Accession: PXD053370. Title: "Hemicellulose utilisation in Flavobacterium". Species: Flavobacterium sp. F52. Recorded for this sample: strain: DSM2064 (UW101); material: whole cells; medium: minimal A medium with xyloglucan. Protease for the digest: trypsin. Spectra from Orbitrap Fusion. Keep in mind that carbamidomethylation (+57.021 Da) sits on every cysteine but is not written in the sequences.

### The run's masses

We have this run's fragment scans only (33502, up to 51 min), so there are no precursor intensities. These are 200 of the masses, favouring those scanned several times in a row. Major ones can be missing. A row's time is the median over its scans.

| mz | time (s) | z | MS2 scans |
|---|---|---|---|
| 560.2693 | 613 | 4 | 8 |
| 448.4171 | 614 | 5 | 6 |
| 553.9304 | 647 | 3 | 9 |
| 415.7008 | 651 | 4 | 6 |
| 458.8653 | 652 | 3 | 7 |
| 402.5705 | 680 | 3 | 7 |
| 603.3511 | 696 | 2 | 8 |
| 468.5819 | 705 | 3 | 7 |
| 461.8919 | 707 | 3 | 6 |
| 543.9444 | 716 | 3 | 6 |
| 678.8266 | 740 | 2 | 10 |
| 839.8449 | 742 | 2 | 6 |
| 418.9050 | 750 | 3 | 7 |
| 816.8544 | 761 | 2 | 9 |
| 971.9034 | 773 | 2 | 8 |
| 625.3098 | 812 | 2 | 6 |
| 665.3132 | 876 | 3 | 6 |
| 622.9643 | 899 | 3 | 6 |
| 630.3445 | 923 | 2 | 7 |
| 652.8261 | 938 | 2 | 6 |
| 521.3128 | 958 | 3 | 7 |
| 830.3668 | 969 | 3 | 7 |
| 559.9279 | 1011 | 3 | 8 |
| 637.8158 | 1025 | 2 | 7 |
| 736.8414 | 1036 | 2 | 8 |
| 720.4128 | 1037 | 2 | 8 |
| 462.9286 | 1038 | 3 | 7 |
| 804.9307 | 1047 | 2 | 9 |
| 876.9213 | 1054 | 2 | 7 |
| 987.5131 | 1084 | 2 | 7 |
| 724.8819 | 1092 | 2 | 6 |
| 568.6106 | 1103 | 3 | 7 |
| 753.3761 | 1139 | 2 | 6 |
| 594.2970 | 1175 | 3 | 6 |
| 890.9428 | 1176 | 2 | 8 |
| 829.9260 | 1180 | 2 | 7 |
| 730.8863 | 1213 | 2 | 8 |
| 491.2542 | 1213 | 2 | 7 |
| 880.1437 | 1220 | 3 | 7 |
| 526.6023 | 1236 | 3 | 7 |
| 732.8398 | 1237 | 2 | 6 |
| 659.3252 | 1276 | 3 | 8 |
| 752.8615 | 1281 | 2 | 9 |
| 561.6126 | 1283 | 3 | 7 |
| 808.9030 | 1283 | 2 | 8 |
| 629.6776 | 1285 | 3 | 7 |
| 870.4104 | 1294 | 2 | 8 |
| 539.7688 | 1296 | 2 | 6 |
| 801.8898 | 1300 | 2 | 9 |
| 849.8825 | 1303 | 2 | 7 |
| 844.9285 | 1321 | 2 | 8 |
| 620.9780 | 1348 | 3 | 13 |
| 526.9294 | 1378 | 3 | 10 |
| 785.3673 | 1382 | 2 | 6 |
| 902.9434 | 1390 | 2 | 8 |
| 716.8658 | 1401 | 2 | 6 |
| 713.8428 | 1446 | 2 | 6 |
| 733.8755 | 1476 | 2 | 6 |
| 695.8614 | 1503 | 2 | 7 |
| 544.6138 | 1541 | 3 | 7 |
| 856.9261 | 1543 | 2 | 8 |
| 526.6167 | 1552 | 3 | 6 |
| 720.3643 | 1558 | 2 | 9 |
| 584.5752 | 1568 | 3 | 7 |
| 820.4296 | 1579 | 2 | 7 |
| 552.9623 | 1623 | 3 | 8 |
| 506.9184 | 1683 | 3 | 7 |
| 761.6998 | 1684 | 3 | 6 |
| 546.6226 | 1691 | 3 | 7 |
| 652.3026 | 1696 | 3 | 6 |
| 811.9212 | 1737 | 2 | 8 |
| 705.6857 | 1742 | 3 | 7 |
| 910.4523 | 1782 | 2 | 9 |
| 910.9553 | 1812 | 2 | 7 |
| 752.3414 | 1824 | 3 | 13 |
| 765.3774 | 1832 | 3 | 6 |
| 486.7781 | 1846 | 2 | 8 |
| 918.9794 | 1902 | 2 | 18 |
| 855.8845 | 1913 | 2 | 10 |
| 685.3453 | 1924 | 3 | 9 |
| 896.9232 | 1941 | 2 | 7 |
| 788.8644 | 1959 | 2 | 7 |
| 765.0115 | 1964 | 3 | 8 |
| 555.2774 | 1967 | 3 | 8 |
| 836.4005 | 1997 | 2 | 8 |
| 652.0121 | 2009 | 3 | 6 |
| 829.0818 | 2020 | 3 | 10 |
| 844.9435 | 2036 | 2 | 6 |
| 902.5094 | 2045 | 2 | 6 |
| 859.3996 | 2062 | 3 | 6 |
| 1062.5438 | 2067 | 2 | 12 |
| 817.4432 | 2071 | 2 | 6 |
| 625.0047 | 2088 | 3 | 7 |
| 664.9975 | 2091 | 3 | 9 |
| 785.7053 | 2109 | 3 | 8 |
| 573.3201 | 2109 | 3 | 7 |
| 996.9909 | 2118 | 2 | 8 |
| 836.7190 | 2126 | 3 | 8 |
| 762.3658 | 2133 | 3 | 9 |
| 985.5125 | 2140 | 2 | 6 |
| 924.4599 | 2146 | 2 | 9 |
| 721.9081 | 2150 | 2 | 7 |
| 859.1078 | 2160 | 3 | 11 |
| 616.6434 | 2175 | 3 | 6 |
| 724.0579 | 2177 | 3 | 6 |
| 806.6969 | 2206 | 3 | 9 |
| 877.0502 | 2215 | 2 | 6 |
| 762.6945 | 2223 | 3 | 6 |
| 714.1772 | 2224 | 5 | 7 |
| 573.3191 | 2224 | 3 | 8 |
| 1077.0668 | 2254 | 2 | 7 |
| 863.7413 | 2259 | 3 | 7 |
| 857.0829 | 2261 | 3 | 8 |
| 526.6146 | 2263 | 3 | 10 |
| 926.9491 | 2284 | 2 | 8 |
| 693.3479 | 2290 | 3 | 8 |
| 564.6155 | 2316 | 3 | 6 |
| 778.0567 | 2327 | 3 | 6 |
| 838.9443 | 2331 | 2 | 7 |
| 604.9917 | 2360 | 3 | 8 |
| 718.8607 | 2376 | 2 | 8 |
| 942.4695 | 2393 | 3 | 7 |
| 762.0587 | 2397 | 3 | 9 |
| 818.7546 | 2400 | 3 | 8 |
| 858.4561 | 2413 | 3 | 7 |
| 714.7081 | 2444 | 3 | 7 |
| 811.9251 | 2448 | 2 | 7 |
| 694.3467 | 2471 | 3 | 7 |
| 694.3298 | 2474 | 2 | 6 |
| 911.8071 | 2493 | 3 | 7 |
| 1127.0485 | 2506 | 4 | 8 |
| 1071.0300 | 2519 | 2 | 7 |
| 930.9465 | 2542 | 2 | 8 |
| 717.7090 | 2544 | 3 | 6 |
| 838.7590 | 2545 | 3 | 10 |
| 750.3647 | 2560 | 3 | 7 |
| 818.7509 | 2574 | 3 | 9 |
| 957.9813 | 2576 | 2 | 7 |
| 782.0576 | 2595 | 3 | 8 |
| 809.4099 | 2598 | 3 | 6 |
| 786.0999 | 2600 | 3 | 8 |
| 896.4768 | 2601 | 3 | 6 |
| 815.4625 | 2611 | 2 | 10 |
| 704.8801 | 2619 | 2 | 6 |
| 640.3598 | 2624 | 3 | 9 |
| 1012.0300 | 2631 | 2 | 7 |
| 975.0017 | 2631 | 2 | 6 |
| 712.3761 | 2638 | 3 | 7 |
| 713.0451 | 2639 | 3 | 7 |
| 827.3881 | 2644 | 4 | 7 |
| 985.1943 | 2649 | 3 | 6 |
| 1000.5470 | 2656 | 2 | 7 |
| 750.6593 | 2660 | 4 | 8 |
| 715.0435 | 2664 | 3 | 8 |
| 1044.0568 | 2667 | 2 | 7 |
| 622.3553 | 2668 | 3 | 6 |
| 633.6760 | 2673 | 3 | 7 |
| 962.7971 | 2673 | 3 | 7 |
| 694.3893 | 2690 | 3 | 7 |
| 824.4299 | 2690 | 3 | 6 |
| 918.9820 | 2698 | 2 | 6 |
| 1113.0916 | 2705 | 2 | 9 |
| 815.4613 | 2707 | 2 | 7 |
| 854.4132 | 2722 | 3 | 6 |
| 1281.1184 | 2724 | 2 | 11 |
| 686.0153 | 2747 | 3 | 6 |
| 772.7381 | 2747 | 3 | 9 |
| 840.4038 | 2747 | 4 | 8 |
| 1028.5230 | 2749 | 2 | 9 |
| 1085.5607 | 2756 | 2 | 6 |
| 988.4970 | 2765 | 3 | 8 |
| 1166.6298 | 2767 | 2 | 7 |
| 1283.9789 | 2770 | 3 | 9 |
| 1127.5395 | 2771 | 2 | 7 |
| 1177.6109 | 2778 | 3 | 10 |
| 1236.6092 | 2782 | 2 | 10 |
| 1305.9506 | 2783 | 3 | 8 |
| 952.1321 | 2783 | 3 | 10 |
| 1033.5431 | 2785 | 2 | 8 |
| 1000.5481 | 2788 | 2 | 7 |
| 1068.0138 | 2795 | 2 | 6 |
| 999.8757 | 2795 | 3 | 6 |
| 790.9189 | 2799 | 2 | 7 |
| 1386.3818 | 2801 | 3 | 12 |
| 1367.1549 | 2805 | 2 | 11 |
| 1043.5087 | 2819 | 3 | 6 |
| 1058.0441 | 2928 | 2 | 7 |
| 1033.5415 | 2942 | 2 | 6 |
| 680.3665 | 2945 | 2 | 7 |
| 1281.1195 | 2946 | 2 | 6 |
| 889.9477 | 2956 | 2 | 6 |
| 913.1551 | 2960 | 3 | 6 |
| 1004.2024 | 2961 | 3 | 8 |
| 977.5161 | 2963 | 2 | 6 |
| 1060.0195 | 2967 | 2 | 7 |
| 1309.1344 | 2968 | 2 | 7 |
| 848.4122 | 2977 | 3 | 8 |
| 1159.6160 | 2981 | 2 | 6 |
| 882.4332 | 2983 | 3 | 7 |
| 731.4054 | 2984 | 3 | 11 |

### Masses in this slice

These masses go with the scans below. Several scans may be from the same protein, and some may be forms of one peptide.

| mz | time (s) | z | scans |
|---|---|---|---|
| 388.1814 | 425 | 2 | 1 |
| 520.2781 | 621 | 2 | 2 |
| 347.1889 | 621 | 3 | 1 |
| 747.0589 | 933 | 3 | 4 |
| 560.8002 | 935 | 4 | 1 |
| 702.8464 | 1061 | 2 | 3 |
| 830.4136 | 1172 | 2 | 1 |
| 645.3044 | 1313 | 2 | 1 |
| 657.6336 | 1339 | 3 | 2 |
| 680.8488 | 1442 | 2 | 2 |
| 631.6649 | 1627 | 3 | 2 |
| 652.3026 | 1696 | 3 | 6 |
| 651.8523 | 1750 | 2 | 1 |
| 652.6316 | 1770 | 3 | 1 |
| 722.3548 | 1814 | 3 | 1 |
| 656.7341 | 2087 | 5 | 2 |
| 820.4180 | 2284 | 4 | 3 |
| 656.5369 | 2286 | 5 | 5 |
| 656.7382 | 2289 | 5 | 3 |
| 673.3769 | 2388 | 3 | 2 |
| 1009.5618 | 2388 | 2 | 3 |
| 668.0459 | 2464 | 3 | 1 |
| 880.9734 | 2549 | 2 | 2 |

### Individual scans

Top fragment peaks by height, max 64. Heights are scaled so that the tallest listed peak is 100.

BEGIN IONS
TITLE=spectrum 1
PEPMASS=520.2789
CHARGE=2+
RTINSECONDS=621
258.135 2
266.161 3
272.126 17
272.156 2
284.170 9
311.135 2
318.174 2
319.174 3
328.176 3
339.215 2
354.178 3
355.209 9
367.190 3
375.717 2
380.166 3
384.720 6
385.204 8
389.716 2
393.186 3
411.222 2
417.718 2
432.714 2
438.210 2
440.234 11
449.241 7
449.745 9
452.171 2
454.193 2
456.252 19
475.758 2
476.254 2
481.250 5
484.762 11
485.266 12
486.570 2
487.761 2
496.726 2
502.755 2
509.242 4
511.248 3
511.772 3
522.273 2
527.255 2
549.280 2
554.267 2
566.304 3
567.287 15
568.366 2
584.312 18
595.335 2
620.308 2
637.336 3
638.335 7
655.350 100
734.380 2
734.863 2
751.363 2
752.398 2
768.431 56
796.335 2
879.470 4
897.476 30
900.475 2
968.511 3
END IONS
What each peak is: y2 +HK at 284.170, y3 +A at 355.209, y6 +AQT at 655.350, y6 2+ at 328.176, y7 +I at 768.431, y7 2+ at 384.720, y8 +E at 897.476, y8 2+ at 449.241, y9 +A at 968.511, y9 2+ at 484.762, b3 +AAE at 272.126, b4 +I at 385.204, b5 +A at 456.252, b6 +Q at 584.312, y2-H2O at 266.161, y6-H2O at 637.336, y6-NH3 at 638.335, y6-H2O 2+ at 319.174, y7-H2O 2+ at 375.717, y8-H2O at 879.470, y8-H2O 2+ at 440.234, y9-H2O 2+ at 475.758, y9-NH3 2+ at 476.254, b6-H2O at 566.304, b6-NH3 at 567.287, p-NH3 2+ at 511.772, internal QTAH at 438.210, y9 2+ isotope at 485.266
Peptide matches:
#1 AAEIAQTAHK, probability 99%

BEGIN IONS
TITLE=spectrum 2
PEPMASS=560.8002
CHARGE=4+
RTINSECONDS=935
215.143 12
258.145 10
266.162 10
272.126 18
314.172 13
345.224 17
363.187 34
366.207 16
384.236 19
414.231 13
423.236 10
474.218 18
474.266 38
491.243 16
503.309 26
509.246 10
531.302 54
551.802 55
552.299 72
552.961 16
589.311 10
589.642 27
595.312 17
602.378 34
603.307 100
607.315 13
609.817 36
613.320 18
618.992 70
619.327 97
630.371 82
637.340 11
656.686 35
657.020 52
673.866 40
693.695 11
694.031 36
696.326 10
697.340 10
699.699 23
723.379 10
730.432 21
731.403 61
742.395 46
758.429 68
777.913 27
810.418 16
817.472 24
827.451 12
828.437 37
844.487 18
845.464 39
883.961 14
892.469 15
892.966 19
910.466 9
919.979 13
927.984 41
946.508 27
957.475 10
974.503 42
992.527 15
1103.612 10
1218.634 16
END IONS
What each peak is: y3 +AVR at 345.224, y4 +E at 474.266, y5 +E at 603.307, y6 +K at 731.403, y6 2+ at 366.207, y7 +L at 844.487, y10 +GTT at 1103.612, y10 2+ at 552.299, y11 +N(deam) at 1218.634, y11 2+ at 609.817, y12 2+ +K at 673.866, y13 2+ +H at 742.395, y14 2+ +A at 777.913, y15 2+ +T at 828.437, y16 2+ +Q at 892.469, y16 3+ at 595.312, y17 2+ +A at 927.984, y17 3+ at 618.992, y18 3+ +I at 656.686, y19 3+ +E at 699.699, y20 3+ +A at 723.379, b3 +AAE at 272.126, b17 3+ at 589.311, y7-NH3 2+ at 414.231, y16-NH3 2+ at 883.961, b16-NH3 2+ at 810.418, internal KE at 258.145, internal HK at 266.162, internal AEI at 314.172, b17 3+ isotope at 589.642, y17 3+ isotope at 619.327, y18 3+ isotope at 657.020, y16 2+ isotope at 892.966
Peptide matches:
#1 AAEIAQTAHKN(deam)GTTLKEEAVR selected as M+1, probability 90%

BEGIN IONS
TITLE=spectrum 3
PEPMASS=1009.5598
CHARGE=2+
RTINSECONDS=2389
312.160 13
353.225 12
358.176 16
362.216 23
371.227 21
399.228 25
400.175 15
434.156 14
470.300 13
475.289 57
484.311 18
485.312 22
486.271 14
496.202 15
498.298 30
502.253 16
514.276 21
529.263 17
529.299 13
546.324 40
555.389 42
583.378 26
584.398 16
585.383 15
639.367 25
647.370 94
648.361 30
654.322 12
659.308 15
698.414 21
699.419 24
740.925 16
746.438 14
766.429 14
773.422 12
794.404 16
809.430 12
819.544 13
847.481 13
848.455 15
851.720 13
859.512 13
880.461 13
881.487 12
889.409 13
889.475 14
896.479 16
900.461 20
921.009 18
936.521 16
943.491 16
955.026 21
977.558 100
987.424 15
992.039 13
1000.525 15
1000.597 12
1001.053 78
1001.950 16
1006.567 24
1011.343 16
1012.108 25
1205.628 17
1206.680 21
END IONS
What each peak is: y4 at 475.289, y5 +A at 546.324, y6 +T at 647.370, y7 +V at 746.438, y8 +L at 859.512, y9 +M(ox) at 1006.567, y11 +SL at 1206.680, b3 +IKE at 371.227, b4 +L at 484.311, b5 +V at 583.378, b6 +D at 698.414, b17 2+ at 936.521, y5-NH3 at 529.299, y16-NH3 2+ at 880.461, b3-H2O at 353.225, b8-H2O at 881.487, a5 at 555.389, p-CH4SO 2+ at 977.558, p-NH3 2+ at 1001.053
Peptide matches:
#1 IKELVDNSLM(ox)LVTALNTK, probability 99%

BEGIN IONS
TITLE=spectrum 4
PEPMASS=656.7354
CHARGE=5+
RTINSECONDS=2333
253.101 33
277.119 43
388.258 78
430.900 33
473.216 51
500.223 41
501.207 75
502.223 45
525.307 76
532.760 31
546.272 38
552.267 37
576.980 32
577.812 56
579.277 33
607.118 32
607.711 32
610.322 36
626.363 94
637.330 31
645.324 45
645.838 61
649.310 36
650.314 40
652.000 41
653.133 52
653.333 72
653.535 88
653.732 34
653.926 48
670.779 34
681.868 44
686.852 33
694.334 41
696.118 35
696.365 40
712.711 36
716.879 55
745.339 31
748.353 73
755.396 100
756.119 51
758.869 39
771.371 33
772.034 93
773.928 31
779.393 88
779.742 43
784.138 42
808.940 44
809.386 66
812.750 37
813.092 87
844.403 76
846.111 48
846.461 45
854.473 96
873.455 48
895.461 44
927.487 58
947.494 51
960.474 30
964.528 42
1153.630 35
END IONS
What each peak is: y4 at 388.258, y5 +H at 525.307, y6 +T at 626.363, y7 +E at 755.396, y8 +V at 854.473, y11 +DAI at 1153.630, y12 2+ +H at 645.838, y12 3+ at 430.900, y14 2+ +AA at 716.879, y16 2+ +AL at 808.940, y17 2+ +E at 873.455, y23 3+ at 812.750, b4 at 501.207, b6 +PF at 745.339, b7 +V at 844.403, b12 2+ at 694.334, b22 3+ at 809.386, y12-NH3 2+ at 637.330, b9-NH3 2+ at 500.223, b13-H2O 2+ at 758.869, a4 at 473.216, p-H2O 5+ at 653.133, p-NH3 5+ at 653.333, internal FE at 277.119, internal PFVTAE at 645.324, p-NH3 5+ isotope at 653.535, p-NH3 5+ 2nd isotope at 653.732, p-NH3 5+ 3rd isotope at 653.926, y23 3+ isotope at 813.092
Peptide matches:
#1 FTN(deam)HPFVTAENKFEALAAHDAIVETHGALK, probability 75%
#2 none of these, probability 25%

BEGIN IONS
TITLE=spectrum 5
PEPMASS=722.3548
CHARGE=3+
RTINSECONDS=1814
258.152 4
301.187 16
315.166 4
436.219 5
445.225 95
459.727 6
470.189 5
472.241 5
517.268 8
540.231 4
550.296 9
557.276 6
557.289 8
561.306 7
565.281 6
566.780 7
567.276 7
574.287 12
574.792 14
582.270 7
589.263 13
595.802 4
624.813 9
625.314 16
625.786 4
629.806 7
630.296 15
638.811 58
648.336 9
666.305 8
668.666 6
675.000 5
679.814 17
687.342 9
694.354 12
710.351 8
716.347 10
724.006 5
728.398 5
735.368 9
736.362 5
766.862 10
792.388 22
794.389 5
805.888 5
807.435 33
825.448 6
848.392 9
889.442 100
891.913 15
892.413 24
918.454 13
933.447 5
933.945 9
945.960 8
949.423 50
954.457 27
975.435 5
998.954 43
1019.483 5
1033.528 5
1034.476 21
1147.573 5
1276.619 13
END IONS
What each peak is: y3 +PGK at 301.187, y5 +IM(ox) at 561.306, y6 +S at 648.336, y7 +S at 735.368, y8 +G at 792.388, y9 +P at 889.442, y9 2+ at 445.225, y13 2+ at 679.814, y14 2+ +I at 736.362, y18 2+ at 954.457, b4 at 315.166, b6 +EI at 557.289, b7 +H at 694.354, b8 +I at 807.435, b10 +PE at 1033.528, b10 2+ at 517.268, b11 +N at 1147.573, b11 2+ at 574.287, b12 +E at 1276.619, b12 2+ at 638.811, b13 2+ +P at 687.342, y8-CH4SO at 728.398, y9-CH4SO at 825.448, y9-H2O 2+ at 436.219, y18-NH3 2+ at 945.960, b11-H2O 2+ at 565.281, b12-H2O 2+ at 629.806, b12-NH3 2+ at 630.296, p-H2O 3+ at 716.347, internal PENE at 470.189, internal PGSSIM(ox) at 589.263, b11 2+ isotope at 574.792
Peptide matches:
#1 SGIGEIHIPENEPGSSIM(ox)PGK, probability 99%

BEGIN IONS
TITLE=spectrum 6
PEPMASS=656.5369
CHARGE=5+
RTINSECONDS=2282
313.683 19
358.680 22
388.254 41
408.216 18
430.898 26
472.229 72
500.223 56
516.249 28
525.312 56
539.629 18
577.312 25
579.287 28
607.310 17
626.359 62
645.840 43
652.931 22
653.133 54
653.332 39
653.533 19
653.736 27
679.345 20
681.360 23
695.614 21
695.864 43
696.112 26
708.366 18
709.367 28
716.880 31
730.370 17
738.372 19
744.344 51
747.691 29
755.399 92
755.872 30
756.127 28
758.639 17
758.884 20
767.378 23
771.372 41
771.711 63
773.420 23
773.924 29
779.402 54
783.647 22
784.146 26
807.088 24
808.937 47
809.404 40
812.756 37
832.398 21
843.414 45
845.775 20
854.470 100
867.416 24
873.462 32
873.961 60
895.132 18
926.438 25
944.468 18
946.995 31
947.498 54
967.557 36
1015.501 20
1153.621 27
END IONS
What each peak is: y4 at 388.254, y5 +H at 525.312, y6 +T at 626.359, y6 2+ at 313.683, y7 +E at 755.399, y8 +V at 854.470, y9 +I at 967.557, y11 +DA at 1153.621, y11 2+ at 577.312, y12 2+ +H at 645.840, y12 3+ at 430.898, y13 2+ +A at 681.360, y14 2+ +A at 716.880, y15 2+ +L at 773.420, y16 2+ +A at 808.937, y16 3+ at 539.629, y17 2+ +E at 873.462, y18 2+ +F at 946.995, y23 3+ at 812.756, y24 3+ +V at 845.775, b4 at 500.223, b6 +PF at 744.344, b7 +V at 843.414, b8 +T at 944.468, b9 +A at 1015.501, b13 2+ at 767.378, b15 2+ +EA at 867.416, b20 3+ at 747.691, b21 3+ +A at 771.372, y7-NH3 at 738.372, y14-NH3 2+ at 708.366, b8-H2O at 926.438, a4 at 472.229, p-H2O 5+ at 652.931, p-NH3 5+ at 653.133, p-NH3 5+ isotope at 653.332, p-NH3 5+ 2nd isotope at 653.533, p-NH3 5+ 3rd isotope at 653.736, b21 3+ isotope at 771.711, y15 2+ isotope at 773.924, y17 2+ isotope at 873.961, y18 2+ isotope at 947.498
Peptide matches:
#1 FTNHPFVTAENKFEALAAHDAIVETHGALK, probability 99%

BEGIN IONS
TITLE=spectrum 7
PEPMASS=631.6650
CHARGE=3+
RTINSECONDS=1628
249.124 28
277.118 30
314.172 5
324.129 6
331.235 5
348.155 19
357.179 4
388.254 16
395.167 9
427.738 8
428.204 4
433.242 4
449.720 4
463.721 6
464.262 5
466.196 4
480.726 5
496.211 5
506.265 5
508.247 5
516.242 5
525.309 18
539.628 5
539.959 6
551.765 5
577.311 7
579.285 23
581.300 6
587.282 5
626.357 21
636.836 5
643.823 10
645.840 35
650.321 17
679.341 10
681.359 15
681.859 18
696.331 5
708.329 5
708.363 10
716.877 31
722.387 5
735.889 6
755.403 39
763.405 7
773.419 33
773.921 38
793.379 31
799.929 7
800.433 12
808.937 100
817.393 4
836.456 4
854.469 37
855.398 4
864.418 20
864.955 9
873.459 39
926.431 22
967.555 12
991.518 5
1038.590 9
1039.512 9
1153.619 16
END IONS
Against scan 6, the neutral mass is about 1385.67 Da lighter. Shared peaks include that scan's y11 2+, y12 2+, y13 2+, y14 2+, y15 2+, y16 2+, y16 3+ and y17 2+.
What each peak is: y3 +ALK at 331.235, y4 +G at 388.254, y5 +H at 525.309, y6 +T at 626.357, y7 +E at 755.403, y8 +V at 854.469, y8 2+ at 427.738, y9 +I at 967.555, y10 +A at 1038.590, y11 +D at 1153.619, y11 2+ at 577.311, y12 2+ +H at 645.840, y13 2+ +A at 681.359, y14 2+ +A at 716.877, y15 2+ +L at 773.419, y16 2+ +A at 808.937, y16 3+ at 539.628, y17 2+ +E at 873.459, b2 +FE at 277.118, b3 +A at 348.155, b8 at 855.398, b8 2+ at 428.204, b9 +A at 926.431, b9 2+ at 463.721, b10 +I at 1039.512, b16 2+ at 817.393, y8-H2O at 836.456, y12-H2O 2+ at 636.836, y14-NH3 2+ at 708.363, y16-H2O 2+ at 799.929, y16-NH3 2+ at 800.433, a2 at 249.124, internal EAL at 314.172, internal AHD at 324.129, internal AAHD at 395.167, y16 3+ isotope at 539.959, y13 2+ isotope at 681.859, y15 2+ isotope at 773.921
Peptide matches:
#1 FEALAAHDAIVETHGALK, probability 99%

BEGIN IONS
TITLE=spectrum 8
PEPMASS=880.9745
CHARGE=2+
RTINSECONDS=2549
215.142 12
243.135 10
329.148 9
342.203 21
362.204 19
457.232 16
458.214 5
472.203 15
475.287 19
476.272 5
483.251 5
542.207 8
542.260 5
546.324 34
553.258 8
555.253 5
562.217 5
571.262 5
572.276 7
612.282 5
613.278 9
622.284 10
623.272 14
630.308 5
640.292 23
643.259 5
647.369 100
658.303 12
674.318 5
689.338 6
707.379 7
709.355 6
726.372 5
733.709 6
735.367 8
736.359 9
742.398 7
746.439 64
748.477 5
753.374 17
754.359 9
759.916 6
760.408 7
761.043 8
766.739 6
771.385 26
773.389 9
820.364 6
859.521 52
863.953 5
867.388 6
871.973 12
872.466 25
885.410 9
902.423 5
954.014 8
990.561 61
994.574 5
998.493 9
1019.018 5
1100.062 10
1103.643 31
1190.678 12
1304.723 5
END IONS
Against scan 3, the neutral mass is about 257.17 Da lighter. Shared peaks include that scan's y4, y5, y6, y7 and y8.
What each peak is: y3 +NTK at 362.204, y4 +L at 475.287, y5 +A at 546.324, y6 +T at 647.369, y7 +V at 746.439, y8 +L at 859.521, y9 +M at 990.561, y10 +L at 1103.643, y11 +S at 1190.678, y12 +N at 1304.723, y14 2+ +VD at 759.916, b2 +EL at 243.135, b3 +V at 342.203, b4 +D at 457.232, b5 +N at 571.262, b6 +S at 658.303, b7 +L at 771.385, b8 +M at 902.423, b5-H2O at 553.258, b6-H2O at 640.292, b7-H2O at 753.374, b7-NH3 at 754.359, b8-NH3 at 885.410, b9-NH3 at 998.493, a2 at 215.142, a6 at 630.308, p-H2O 2+ at 871.973, p-NH3 2+ at 872.466
Peptide matches:
#1 ELVDNSLMLVTALNTK, probability 99%

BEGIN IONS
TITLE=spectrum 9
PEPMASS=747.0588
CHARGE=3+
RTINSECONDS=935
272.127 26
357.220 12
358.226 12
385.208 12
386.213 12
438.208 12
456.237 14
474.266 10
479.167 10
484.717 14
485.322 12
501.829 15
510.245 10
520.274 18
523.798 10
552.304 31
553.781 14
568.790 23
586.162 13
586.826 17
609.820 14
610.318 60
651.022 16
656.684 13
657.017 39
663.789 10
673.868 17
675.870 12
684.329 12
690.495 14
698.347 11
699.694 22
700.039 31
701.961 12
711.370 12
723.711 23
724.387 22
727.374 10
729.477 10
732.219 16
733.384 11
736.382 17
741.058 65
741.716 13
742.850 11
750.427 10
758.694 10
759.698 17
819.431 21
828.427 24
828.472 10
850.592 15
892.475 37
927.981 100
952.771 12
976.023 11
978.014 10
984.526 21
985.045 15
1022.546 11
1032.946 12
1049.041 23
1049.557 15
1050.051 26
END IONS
Relative to scan 1, the neutral mass is about 1199.61 Da heavier. Recurring here: that scan's b3 and b4. Moved by the same mass, divided by the ion's charge: that scan's y6 2+ to 927.981 (y17 2+ here), y7 2+ to 984.526 (y18 2+ here), y8 2+ to 1049.041 (y19 2+ here).
What each peak is: y4 at 474.266, y9 2+ at 523.798, y10 2+ +G at 552.304, y11 2+ +N(deam) at 609.820, y12 2+ +K at 673.868, y15 2+ +TAH at 828.427, y16 2+ +Q at 892.475, y17 2+ +A at 927.981, y18 2+ +I at 984.526, y18 3+ at 656.684, y19 2+ +E at 1049.041, b3 +AAE at 272.127, b4 +I at 385.208, b5 +A at 456.237, b11 2+ at 568.790, b14 2+ +GTT at 698.347, y13-H2O 2+ at 733.384, y15-H2O 2+ at 819.431, y18-NH3 2+ at 976.023, p-H2O 3+ at 741.058, internal QTAH at 438.208
Peptide matches:
#1 AAEIAQTAHKN(deam)GTTLKEEAVR, probability 98%

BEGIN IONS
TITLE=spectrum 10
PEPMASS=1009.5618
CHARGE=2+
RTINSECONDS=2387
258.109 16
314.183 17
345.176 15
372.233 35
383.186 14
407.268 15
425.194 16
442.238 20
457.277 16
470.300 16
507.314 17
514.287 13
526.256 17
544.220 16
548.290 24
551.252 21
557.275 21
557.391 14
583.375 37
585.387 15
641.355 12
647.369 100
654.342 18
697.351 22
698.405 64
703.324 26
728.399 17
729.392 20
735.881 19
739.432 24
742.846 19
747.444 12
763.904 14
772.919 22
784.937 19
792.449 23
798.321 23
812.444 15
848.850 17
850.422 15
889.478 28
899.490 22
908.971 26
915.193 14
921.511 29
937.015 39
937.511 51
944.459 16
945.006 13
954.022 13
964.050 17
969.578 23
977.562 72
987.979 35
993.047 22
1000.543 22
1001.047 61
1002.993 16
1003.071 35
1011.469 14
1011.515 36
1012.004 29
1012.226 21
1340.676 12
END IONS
The same precursor as scan 3 and at about the same time. Shared peaks include that scan's b5, b6 and y6.
What each peak is: y6 at 647.369, b5 at 583.375, b6 +D at 698.405, b7 +N at 812.444, b8 +S at 899.490, y3-NH3 at 345.176, y4-H2O at 457.277, b13-NH3 2+ at 728.399, b14-NH3 2+ at 763.904, p-CH4SO 2+ at 977.562, p-H2O 2+ at 1000.543, p-NH3 2+ at 1001.047
Peptide matches:
#1 IKELVDNSLM(ox)LVTALNTK, probability 90%

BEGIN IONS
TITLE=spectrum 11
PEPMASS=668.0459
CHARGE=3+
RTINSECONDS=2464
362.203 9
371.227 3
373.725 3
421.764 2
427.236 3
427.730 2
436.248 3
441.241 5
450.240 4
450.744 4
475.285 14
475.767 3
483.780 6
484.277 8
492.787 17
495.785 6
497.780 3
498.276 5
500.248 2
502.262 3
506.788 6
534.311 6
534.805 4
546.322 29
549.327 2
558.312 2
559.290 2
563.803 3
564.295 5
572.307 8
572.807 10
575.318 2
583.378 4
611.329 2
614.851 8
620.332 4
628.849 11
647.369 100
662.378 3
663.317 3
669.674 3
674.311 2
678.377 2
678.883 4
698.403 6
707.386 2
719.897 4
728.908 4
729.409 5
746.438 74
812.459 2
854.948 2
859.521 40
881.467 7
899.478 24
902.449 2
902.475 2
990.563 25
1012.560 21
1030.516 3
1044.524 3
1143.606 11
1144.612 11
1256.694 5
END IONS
Relative to scan 3, this peptide measures about 15.99 Da lighter. The peaks in common include scan 3's b3, b5, b6, y4, y5, y6, y7 and y8. Moved by the same mass: that scan's y9 to 990.563.
What each peak is: y3 +NTK at 362.203, y4 +L at 475.285, y5 +A at 546.322, y6 +T at 647.369, y7 +V at 746.438, y7 2+ at 373.725, y8 +L at 859.521, y9 +M at 990.563, y9 2+ at 495.785, b3 +IKE at 371.227, b5 +LV at 583.378, b6 +D at 698.403, b7 +N at 812.459, b8 +S at 899.478, b8 2+ at 450.240, b9 +L at 1012.560, b9 2+ at 506.788, b10 +M at 1143.606, b10 2+ at 572.307, b11 +L at 1256.694, b11 2+ at 628.849, b12 2+ +V at 678.377, b13 2+ +T at 728.908, y7-NH3 at 729.409, b8-H2O at 881.467, b8-H2O 2+ at 441.241, b9-H2O 2+ at 497.780, b9-NH3 2+ at 498.276, b11-NH3 2+ at 620.332, b13-H2O 2+ at 719.897, p-NH3 3+ at 662.378, b8 2+ isotope at 450.744, b10 2+ isotope at 572.807, b10 isotope at 1144.612
Peptide matches:
#1 IKELVDNSLMLVTALNTK, probability 99%

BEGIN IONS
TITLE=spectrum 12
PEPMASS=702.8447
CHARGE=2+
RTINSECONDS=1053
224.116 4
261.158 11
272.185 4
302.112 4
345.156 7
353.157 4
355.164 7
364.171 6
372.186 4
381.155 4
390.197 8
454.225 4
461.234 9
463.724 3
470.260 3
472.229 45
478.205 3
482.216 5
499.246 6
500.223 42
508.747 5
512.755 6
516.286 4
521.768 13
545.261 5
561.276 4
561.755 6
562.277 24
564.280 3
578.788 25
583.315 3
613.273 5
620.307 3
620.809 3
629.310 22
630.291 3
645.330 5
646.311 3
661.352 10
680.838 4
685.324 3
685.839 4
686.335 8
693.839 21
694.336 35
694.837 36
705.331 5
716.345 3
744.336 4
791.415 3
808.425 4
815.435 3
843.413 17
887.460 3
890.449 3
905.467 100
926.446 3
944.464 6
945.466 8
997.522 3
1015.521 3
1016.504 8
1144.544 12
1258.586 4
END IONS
Relative to scan 6, this peptide measures about 1873.97 Da lighter. Recurring here: that scan's b4, b6, b7 and b8.
What each peak is: y2 +NK at 261.158, y3 +E at 390.197, y4 +A at 461.234, y5 +T at 562.277, y6 +V at 661.352, y7 +F at 808.425, y8 +P at 905.467, y9 2+ +H at 521.768, y10 2+ +N at 578.788, y11 2+ +T at 629.310, b4 at 500.223, b6 +PF at 744.336, b7 +V at 843.413, b8 +T at 944.464, b10 +AE at 1144.544, b11 +N at 1258.586, y3-H2O at 372.186, y5-NH3 at 545.261, y8-H2O at 887.460, y9-H2O 2+ at 512.755, y11-H2O 2+ at 620.307, y11-NH3 2+ at 620.809, b3-H2O at 345.156, b4-H2O at 482.216, b8-H2O at 926.446, b8-H2O 2+ at 463.724, b9-H2O 2+ at 499.246, a4 at 472.229, a6 at 716.345, p-H2O 2+ at 693.839, p-NH3 2+ at 694.336, internal TNH at 353.157, p-NH3 2+ isotope at 694.837
Peptide matches:
#1 FTNHPFVTAENK, probability 99%

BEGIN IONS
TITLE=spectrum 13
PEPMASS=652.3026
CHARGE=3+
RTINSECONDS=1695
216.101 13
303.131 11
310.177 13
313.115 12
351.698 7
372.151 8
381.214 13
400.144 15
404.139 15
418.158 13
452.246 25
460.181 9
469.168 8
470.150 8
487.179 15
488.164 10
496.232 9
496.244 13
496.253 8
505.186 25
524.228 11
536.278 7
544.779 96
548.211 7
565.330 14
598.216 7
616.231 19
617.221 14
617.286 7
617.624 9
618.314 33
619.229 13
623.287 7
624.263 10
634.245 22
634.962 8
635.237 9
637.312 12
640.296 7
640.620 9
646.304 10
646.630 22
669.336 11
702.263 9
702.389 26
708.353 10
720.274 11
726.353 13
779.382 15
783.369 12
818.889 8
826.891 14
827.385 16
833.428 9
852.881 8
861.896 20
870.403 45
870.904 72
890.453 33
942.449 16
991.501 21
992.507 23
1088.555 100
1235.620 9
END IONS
What each peak is: y2 +YK at 310.177, y3 +A at 381.214, y4 +A at 452.246, y5 +I at 565.330, y6 +H at 702.389, y6 2+ at 351.698, y7 +M at 833.428, y8 +G at 890.453, y9 +T at 991.501, y9 2+ at 496.253, y10 +P at 1088.555, y10 2+ at 544.779, y11 +F at 1235.620, y11 2+ at 618.314, y13 2+ +DT at 726.353, y14 2+ +N at 783.369, y15 2+ +S at 826.891, y16 2+ +S at 870.403, y17 3+ +Q at 623.287, b2 +SQ at 216.101, b3 +S at 303.131, b6 +SND at 619.229, b7 +T at 720.274, y16-NH3 2+ at 861.896, b4-H2O at 372.151, b5-NH3 at 487.179, b7-H2O at 702.263, p-H2O 3+ at 646.304, p-NH3 3+ at 646.630, internal SSND at 404.139, internal SNDT at 418.158, internal PTGMH at 524.228, internal PTGMHI at 637.312, y15 2+ isotope at 827.385, y16 2+ isotope at 870.904, y9 isotope at 992.507
Peptide matches:
#1 SQSSNDTFPTGMHIAAYK, probability 99%

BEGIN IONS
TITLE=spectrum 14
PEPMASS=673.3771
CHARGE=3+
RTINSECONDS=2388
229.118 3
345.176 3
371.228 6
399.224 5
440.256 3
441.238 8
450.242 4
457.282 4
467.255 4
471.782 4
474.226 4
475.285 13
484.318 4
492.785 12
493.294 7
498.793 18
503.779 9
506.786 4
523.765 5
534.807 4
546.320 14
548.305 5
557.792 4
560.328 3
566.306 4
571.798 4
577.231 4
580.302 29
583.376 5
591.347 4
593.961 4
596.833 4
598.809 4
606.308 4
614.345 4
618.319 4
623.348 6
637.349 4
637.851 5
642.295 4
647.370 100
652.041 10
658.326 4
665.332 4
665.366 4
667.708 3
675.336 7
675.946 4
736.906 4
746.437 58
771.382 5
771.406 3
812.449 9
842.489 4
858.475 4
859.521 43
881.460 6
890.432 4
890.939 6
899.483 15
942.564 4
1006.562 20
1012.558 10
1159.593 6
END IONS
The same neutral mass as scan 10, in a different charge state and at about the same time. Shared peaks include that scan's b5, b7, b8 and y6.
What each peak is: y4 at 475.285, y5 +A at 546.320, y6 +T at 647.370, y7 +V at 746.437, y8 +L at 859.521, y9 +M(ox) at 1006.562, y9 2+ at 503.779, y10 2+ +L at 560.328, b3 +IKE at 371.228, b4 +L at 484.318, b5 +V at 583.376, b7 +DN at 812.449, b8 +S at 899.483, b8 2+ at 450.242, b9 +L at 1012.558, b9 2+ at 506.786, b10 +M(ox) at 1159.593, b10 2+ at 580.302, b13 2+ +LVT at 736.906, y3-NH3 at 345.176, y4-H2O at 457.282, y8-NH3 at 842.489, y9-CH4SO at 942.564, y9-CH4SO 2+ at 471.782, b8-H2O at 881.460, b8-H2O 2+ at 441.238, b10-NH3 2+ at 571.798, p-CH4SO 3+ at 652.041, p-NH3 3+ at 667.708
Peptide matches:
#1 IKELVDNSLM(ox)LVTALNTK, probability 99%

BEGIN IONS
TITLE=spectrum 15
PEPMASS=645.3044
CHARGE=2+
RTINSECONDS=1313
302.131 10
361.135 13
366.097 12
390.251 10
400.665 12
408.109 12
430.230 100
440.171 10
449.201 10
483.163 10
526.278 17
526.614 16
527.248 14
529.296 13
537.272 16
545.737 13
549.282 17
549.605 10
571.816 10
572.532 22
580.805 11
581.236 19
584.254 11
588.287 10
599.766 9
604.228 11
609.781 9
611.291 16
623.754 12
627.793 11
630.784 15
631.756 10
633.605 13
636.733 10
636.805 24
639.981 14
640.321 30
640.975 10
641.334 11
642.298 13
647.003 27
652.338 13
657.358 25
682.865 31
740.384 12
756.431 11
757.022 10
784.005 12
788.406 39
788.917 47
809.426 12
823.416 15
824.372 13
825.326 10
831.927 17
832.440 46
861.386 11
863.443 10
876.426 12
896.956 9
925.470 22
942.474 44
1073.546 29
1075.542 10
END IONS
What each peak is: y4 at 430.230, y5 +V at 529.296, y6 +Q at 657.358, y7 +V at 756.431, y9 +GE at 942.474, y10 +M at 1073.546, y10 2+ at 537.272, y6-NH3 at 640.321, y9-NH3 at 925.470, p-NH3 2+ at 636.805
Peptide matches:
#1 DTMGEVQVPADK, probability 99%

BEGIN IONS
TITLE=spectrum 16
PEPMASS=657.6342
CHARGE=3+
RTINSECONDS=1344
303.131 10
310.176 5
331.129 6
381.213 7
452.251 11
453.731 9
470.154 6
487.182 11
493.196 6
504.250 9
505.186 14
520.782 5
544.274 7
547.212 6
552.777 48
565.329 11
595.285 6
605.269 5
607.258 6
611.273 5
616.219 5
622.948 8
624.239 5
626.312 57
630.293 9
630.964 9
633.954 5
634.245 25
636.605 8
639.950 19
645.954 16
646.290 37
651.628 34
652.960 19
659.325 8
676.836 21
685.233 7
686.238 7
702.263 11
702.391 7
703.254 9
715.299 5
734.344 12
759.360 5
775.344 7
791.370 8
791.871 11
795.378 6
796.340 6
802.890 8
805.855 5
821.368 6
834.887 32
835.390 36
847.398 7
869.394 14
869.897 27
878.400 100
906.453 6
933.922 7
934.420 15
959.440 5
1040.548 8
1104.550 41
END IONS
Against scan 13, the neutral mass is about 15.99 Da heavier. The peaks in common include scan 13's b3, y2, y3, y4, y5 and y6. Moved by the same mass, divided by the ion's charge: scan 13's y8 to 906.453, y9 2+ to 504.250, y10 to 1104.550, y10 2+ to 552.777, y11 2+ to 626.312.
What each peak is: y2 +YK at 310.176, y3 +A at 381.213, y4 +A at 452.251, y5 +I at 565.329, y6 +H at 702.391, y8 +GM(ox) at 906.453, y8 2+ at 453.731, y9 2+ +T at 504.250, y10 +P at 1104.550, y10 2+ at 552.777, y11 2+ +F at 626.312, y12 2+ +T at 676.836, y13 2+ +D at 734.344, y14 2+ +N at 791.370, y15 2+ +S at 834.887, y16 2+ +S at 878.400, b3 +SQS at 303.131, y10-CH4SO at 1040.548, y10-CH4SO 2+ at 520.782, y15-CH4SO 2+ at 802.890, y16-H2O 2+ at 869.394, y16-NH3 2+ at 869.897, y17-NH3 2+ at 933.922, b5-NH3 at 487.182, b7-H2O at 702.263, b7-NH3 at 703.254, p-H2O 3+ at 651.628, y14 2+ isotope at 791.871, y15 2+ isotope at 835.390, y17-NH3 2+ isotope at 934.420
Peptide matches:
#1 SQSSNDTFPTGM(ox)HIAAYK, probability 99%

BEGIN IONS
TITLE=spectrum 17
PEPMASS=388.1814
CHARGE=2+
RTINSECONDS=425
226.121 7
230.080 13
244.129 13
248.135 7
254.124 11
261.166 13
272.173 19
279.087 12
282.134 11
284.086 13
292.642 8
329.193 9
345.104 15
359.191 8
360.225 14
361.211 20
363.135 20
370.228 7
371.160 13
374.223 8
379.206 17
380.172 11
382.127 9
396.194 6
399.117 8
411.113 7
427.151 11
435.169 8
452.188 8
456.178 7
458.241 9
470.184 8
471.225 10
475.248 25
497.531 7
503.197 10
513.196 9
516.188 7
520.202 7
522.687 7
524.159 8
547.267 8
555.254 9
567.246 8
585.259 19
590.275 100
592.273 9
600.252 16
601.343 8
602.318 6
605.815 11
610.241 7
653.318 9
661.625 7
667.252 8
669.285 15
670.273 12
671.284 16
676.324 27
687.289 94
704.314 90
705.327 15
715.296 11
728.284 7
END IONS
What each peak is: y3 +VNK at 360.225, y4 +D at 475.248, y5 +D at 590.275, y6 +N at 704.314, y2-NH3 at 244.129, y6-NH3 at 687.289, b3-NH3 at 284.086, b4-NH3 at 399.117, internal NDD at 345.104
Peptide matches:
#1 ANDDVNK, probability 98%

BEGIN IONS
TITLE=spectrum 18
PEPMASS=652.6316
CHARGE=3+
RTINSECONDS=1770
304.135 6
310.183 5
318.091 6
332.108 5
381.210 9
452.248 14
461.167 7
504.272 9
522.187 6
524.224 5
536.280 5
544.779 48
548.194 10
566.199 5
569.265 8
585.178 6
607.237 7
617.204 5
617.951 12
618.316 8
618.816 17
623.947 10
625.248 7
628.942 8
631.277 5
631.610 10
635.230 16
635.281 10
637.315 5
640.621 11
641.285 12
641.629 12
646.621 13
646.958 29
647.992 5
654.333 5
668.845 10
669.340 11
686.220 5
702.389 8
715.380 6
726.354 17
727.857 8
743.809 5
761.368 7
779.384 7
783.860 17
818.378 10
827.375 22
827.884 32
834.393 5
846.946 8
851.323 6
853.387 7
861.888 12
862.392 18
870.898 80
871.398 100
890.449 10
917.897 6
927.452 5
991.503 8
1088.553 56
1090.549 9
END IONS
Against scan 13, this peptide measures about 0.99 Da heavier. Shared peaks include that scan's y4, y6, y8, y9, y10, y10 2+, y11 2+ and y13 2+. Moved by the same mass, divided by the ion's charge: scan 13's y14 2+ to 783.860, y15 2+ to 827.375, y16 2+ to 870.898.
What each peak is: y3 +AYK at 381.210, y4 +A at 452.248, y6 +HI at 702.389, y8 +GM at 890.449, y9 +T at 991.503, y10 +P at 1088.553, y10 2+ at 544.779, y11 2+ +F at 618.316, y12 2+ +T at 668.845, y13 2+ +D at 726.354, y14 2+ +N(deam) at 783.860, y15 2+ +S at 827.375, y16 2+ +S at 870.898, y15-H2O 2+ at 818.378, y16-H2O 2+ at 861.888, y16-NH3 2+ at 862.392, b14-H2O 2+ at 743.809, p-H2O 3+ at 646.621, p-NH3 3+ at 646.958, internal SN(deam)D at 318.091, internal N(deam)DT at 332.108, internal PTGMH at 524.224, y15 2+ isotope at 827.884, y16 2+ isotope at 871.398
Peptide matches:
#1 SQSSN(deam)DTFPTGMHIAAYK, probability 98%

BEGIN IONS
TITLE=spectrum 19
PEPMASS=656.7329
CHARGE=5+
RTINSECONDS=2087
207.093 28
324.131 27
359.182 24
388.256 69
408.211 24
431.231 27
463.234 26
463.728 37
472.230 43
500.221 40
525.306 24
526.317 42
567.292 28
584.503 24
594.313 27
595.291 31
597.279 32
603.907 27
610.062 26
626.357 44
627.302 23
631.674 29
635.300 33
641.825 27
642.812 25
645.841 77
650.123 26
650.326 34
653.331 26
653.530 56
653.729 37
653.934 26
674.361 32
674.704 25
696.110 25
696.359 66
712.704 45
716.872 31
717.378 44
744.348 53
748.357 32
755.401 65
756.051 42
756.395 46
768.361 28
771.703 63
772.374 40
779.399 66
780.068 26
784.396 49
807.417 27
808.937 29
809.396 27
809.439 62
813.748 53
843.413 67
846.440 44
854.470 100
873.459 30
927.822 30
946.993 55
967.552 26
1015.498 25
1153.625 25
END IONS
Against scan 6, this peptide measures about 0.98 Da heavier. The peaks in common include scan 6's y8, y9, y11, y12 2+, y14 2+, y16 2+, y17 2+ and y18 2+. Moved by the same mass, divided by the ion's charge: scan 6's b21 3+ to 771.703.
What each peak is: y4 at 388.256, y5 +H at 525.306, y6 +T at 626.357, y7 +E at 755.401, y8 +V at 854.470, y9 +I at 967.552, y11 +DA at 1153.625, y12 2+ +H at 645.841, y14 2+ +AA at 716.872, y16 2+ +AL at 808.937, y17 2+ +E at 873.459, y18 2+ +F at 946.993, y18 3+ at 631.674, y19 3+ +K at 674.361, y20 3+ +N(deam) at 712.704, y22 3+ +AE at 779.399, b4 at 500.221, b5 +P at 597.279, b6 +F at 744.348, b7 +V at 843.413, b9 +TA at 1015.498, b21 3+ at 771.703, b22 3+ +I at 809.396, b8-H2O 2+ at 463.728, a4 at 472.230, p-NH3 5+ at 653.331, internal AHD at 324.131, p-NH3 5+ isotope at 653.530, p-NH3 5+ 2nd isotope at 653.729, p-NH3 5+ 3rd isotope at 653.934, y14 2+ isotope at 717.378
Peptide matches:
#1 FTNHPFVTAEN(deam)KFEALAAHDAIVETHGALK, probability 80%
#2 FTNHPFVTAENKFEALAAHDAIVETHGALK selected as M+1, probability 15%
The extra dalton could be deamidation or an isotope peak.

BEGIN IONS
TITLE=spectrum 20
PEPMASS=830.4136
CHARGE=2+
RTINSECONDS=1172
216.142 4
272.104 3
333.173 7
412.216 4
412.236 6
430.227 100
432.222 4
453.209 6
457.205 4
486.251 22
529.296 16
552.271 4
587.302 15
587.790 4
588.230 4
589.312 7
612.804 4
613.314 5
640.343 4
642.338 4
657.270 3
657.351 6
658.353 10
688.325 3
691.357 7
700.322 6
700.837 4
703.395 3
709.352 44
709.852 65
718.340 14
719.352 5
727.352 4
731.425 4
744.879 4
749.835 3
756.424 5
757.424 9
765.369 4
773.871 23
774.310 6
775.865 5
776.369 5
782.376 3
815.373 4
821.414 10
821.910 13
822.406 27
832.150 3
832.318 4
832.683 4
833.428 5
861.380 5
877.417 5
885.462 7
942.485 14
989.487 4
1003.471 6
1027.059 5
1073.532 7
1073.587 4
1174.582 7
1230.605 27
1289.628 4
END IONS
Compared with scan 15, the neutral mass is about 370.22 Da heavier. The peaks in common include that scan's y4, y5, y6, y7, y9 and y10.
What each peak is: y3 +ADK at 333.173, y4 +P at 430.227, y5 +V at 529.296, y6 +Q at 657.351, y7 +V at 756.424, y8 +E at 885.462, y9 +G at 942.485, y10 +M at 1073.532, y11 +T at 1174.582, y11 2+ at 587.790, y13 2+ +KD at 709.352, y14 2+ +E at 773.871, b4 at 486.251, b5 +T at 587.302, b6 +M at 718.340, b9 +GEV at 1003.471, b11 +QV at 1230.605, y4-H2O at 412.216, y13-NH3 2+ at 700.837, y14-NH3 2+ at 765.369, b6-H2O at 700.322, p-H2O 2+ at 821.414, p-NH3 2+ at 821.910, y13 2+ isotope at 709.852
Peptide matches:
#1 IEKDTMGEVQVPADK, probability 99%

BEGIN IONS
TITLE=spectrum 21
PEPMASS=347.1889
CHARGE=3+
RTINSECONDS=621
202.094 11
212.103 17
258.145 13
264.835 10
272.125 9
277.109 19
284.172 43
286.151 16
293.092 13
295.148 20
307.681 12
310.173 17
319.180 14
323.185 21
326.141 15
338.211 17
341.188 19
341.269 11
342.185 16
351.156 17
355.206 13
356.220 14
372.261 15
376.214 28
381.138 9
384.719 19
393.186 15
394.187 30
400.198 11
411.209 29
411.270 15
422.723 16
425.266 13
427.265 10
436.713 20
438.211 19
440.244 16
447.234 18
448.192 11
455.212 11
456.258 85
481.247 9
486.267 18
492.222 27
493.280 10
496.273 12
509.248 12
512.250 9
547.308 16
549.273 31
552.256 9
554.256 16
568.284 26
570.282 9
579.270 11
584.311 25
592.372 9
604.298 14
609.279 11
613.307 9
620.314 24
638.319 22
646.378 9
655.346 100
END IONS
Same neutral mass as scan 1, at another charge and at about the same time. Recurring here: that scan's b3, b6, y2, y3, y6 and y7 2+.
What each peak is: y2 +HK at 284.172, y3 +A at 355.206, y4 +T at 456.258, y6 +AQ at 655.346, y7 2+ +I at 384.719, b3 +AAE at 272.125, b6 +IAQ at 584.311, b9 2+ +TAH at 447.234, y6-NH3 at 638.319, y6-H2O 2+ at 319.180, y7-NH3 2+ at 376.214, y8-H2O 2+ at 440.244, p-H2O 3+ at 341.188, internal QTAH at 438.211
Peptide matches:
#1 AAEIAQTAHK, probability 99%

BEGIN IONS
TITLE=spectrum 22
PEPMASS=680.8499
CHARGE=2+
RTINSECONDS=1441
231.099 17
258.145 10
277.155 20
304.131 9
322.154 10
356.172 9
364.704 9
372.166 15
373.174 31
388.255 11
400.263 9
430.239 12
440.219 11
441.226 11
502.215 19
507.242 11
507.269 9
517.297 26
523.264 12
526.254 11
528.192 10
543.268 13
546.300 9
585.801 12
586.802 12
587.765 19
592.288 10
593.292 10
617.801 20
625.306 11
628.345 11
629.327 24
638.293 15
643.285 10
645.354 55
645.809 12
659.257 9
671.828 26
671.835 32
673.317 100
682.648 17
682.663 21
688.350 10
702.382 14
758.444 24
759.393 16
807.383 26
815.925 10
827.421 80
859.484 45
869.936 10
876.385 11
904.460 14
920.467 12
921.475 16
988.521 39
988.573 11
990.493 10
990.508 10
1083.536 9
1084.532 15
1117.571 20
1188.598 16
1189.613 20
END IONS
What each peak is: y3 +IQK at 388.255, y4 +E at 517.297, y5 +Q at 645.354, y6 +L at 758.444, y7 +T at 859.484, y7 2+ at 430.239, y8 +E at 988.521, y9 +E at 1117.571, y10 +A at 1188.598, b4 at 373.174, b5 +E at 502.215, y2-NH3 at 258.145, y10-H2O 2+ at 585.801, p-H2O 2+ at 671.835
Peptide matches:
#1 TAAEETLQEIQK, probability 99%
Probably co-isolated: YLYIQSPSSSSK (2+, m/z 680.34): b2 at 277.155, b3 at 440.219, y6 at 592.288, y8 at 807.383, y9 at 920.467, y10 at 1083.536

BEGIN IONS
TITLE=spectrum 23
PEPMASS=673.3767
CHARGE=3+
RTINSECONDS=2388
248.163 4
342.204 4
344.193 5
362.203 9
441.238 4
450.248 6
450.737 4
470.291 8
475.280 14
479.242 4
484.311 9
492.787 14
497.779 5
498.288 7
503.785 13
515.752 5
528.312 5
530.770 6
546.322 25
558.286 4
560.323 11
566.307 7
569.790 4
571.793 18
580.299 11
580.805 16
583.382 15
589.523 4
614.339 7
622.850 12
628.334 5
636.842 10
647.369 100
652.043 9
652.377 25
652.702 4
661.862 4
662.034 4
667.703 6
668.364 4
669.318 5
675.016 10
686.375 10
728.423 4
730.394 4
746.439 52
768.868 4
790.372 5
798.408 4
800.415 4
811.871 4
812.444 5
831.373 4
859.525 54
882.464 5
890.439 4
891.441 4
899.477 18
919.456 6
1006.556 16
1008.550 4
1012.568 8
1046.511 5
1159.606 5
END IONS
Same neutral mass as scan 10, in a different charge state and at about the same time. The peaks in common include scan 10's b5, b7, b8 and y6.
What each peak is: y2 +TK at 248.163, y3 +N at 362.203, y4 +L at 475.280, y5 +A at 546.322, y6 +T at 647.369, y7 +V at 746.439, y8 +L at 859.525, y9 +M(ox) at 1006.556, y9 2+ at 503.785, y10 2+ +L at 560.323, b4 at 484.311, b5 +V at 583.382, b7 +DN at 812.444, b8 +S at 899.477, b8 2+ at 450.248, b9 +L at 1012.568, b10 +M(ox) at 1159.606, b10 2+ at 580.299, b11 2+ +L at 636.842, b12 2+ +V at 686.375, y3-H2O at 344.193, y5-H2O at 528.312, y7-H2O at 728.423, b8-NH3 at 882.464, b8-H2O 2+ at 441.238, b9-H2O 2+ at 497.779, b10-NH3 2+ at 571.793, b11-NH3 2+ at 628.334, p-CH4SO 3+ at 652.043, p-NH3 3+ at 667.703, internal ELV at 342.204, b10 2+ isotope at 580.805
Peptide matches:
#1 IKELVDNSLM(ox)LVTALNTK, probability 99%

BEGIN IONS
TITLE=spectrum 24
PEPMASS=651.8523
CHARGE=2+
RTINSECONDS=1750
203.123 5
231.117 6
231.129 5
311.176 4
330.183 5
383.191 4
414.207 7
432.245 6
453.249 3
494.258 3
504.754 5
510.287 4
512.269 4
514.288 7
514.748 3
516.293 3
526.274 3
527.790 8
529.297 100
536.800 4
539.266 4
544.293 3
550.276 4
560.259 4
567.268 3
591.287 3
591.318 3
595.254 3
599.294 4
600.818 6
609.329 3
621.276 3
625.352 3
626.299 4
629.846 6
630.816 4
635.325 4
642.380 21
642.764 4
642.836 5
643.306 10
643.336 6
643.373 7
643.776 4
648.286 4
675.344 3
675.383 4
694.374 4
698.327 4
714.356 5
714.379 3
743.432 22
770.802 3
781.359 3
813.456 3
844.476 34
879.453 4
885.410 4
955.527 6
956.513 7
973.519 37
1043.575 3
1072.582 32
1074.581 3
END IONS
What each peak is: y4 at 432.245, y5 +P at 529.297, y6 +I at 642.380, y7 +T at 743.432, y8 +T at 844.476, y9 +E at 973.519, y10 +V at 1072.582, y10 2+ at 536.800, b2 +MV at 231.117, b3 +V at 330.183, y5-NH3 at 512.269, y6-NH3 at 625.352, y10-H2O 2+ at 527.790, b6-H2O at 643.306, a2 at 203.123, p-NH3 2+ at 643.336, internal PGVE at 383.191
Peptide matches:
#1 MVVETTIPGVEK, probability 99%

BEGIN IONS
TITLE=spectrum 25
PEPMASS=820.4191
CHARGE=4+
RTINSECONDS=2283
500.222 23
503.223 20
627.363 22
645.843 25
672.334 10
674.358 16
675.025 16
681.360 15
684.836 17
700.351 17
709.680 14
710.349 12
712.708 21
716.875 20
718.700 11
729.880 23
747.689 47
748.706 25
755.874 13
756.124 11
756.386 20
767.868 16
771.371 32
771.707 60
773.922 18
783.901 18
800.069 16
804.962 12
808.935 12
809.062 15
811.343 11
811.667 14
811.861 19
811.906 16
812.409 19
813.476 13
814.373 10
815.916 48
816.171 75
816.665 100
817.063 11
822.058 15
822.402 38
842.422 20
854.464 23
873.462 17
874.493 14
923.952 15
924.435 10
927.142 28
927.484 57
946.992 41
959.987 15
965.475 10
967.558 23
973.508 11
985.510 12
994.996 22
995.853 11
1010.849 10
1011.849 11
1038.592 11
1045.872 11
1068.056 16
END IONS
Same neutral mass as scan 6, in a different charge state and at about the same time. Recurring here: scan 6's y8, y9, y12 2+, y13 2+, y14 2+, y16 2+, y17 2+ and y18 2+.
What each peak is: y8 at 854.464, y9 +I at 967.558, y10 +A at 1038.592, y12 2+ +HD at 645.843, y13 2+ +A at 681.360, y14 2+ +A at 716.875, y16 2+ +AL at 808.935, y17 2+ +E at 873.462, y18 2+ +F at 946.992, y19 3+ +K at 674.358, y20 2+ +N at 1068.056, y26 3+ at 927.142, y27 4+ +H at 729.880, y28 3+ +N at 1010.849, b4 at 500.222, b16 2+ at 923.952, b18 2+ +AA at 994.996, b20 3+ +HD at 747.689, b21 3+ +A at 771.371, b22 3+ +I at 809.062, b12-H2O 2+ at 684.836, p-H2O 4+ at 815.916, p-NH3 4+ at 816.171, b21 3+ isotope at 771.707, y26 3+ isotope at 927.484
Peptide matches:
#1 FTNHPFVTAENKFEALAAHDAIVETHGALK, probability 90%

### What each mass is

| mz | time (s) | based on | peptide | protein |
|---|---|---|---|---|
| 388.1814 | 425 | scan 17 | ANDDVNK | fumC |
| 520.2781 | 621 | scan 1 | AAEIAQTAHK | fumC |
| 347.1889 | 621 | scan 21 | AAEIAQTAHK | fumC |
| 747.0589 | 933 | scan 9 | AAEIAQTAHKN(deam)GTTLKEEAVR | fumC |
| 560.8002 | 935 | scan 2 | AAEIAQTAHKN(deam)GTTLKEEAVR selected as M+1 | fumC |
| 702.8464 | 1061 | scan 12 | FTNHPFVTAENK | fumC |
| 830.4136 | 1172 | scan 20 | IEKDTMGEVQVPADK | fumC |
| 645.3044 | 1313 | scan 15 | DTMGEVQVPADK | fumC |
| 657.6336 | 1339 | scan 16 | SQSSNDTFPTGM(ox)HIAAYK | fumC |
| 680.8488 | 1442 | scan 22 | TAAEETLQEIQK | - |
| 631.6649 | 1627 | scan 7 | FEALAAHDAIVETHGALK | fumC |
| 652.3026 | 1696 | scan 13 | SQSSNDTFPTGMHIAAYK | fumC |
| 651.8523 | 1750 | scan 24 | MVVETTIPGVEK | fumC |
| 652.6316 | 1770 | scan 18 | SQSSN(deam)DTFPTGMHIAAYK | fumC |
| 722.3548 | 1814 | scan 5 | SGIGEIHIPENEPGSSIM(ox)PGK | fumC |
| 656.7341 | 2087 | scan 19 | FTNHPFVTAEN(deam)KFEALAAHDAIVETHGALK (uncertain) | fumC |
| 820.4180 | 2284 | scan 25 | FTNHPFVTAENKFEALAAHDAIVETHGALK | fumC |
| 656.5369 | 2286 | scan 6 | FTNHPFVTAENKFEALAAHDAIVETHGALK | fumC |
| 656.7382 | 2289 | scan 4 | FTN(deam)HPFVTAENKFEALAAHDAIVETHGALK (uncertain) | fumC, if the peptide is right |
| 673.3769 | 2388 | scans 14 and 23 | IKELVDNSLM(ox)LVTALNTK | fumC |
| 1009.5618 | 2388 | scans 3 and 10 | IKELVDNSLM(ox)LVTALNTK | fumC |
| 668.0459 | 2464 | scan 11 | IKELVDNSLMLVTALNTK | fumC |
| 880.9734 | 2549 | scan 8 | ELVDNSLMLVTALNTK | fumC |

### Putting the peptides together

- Scans 1, 2, 3, 5, 6, 7, 8, 9, 10, 11, 12, 13, 14, 15, 16, 17, 18, 19, 20, 21, 23, 24 and 25: 13 peptides of Fumarate hydratase class II (fumC, A0A444W4V6, Flavobacterium anhuiense). These scans cover residues 5-19, 131-167, 254-283, 305-325, 399-416 and 422-442 of its 461 residues. Scan 4 may belong here too.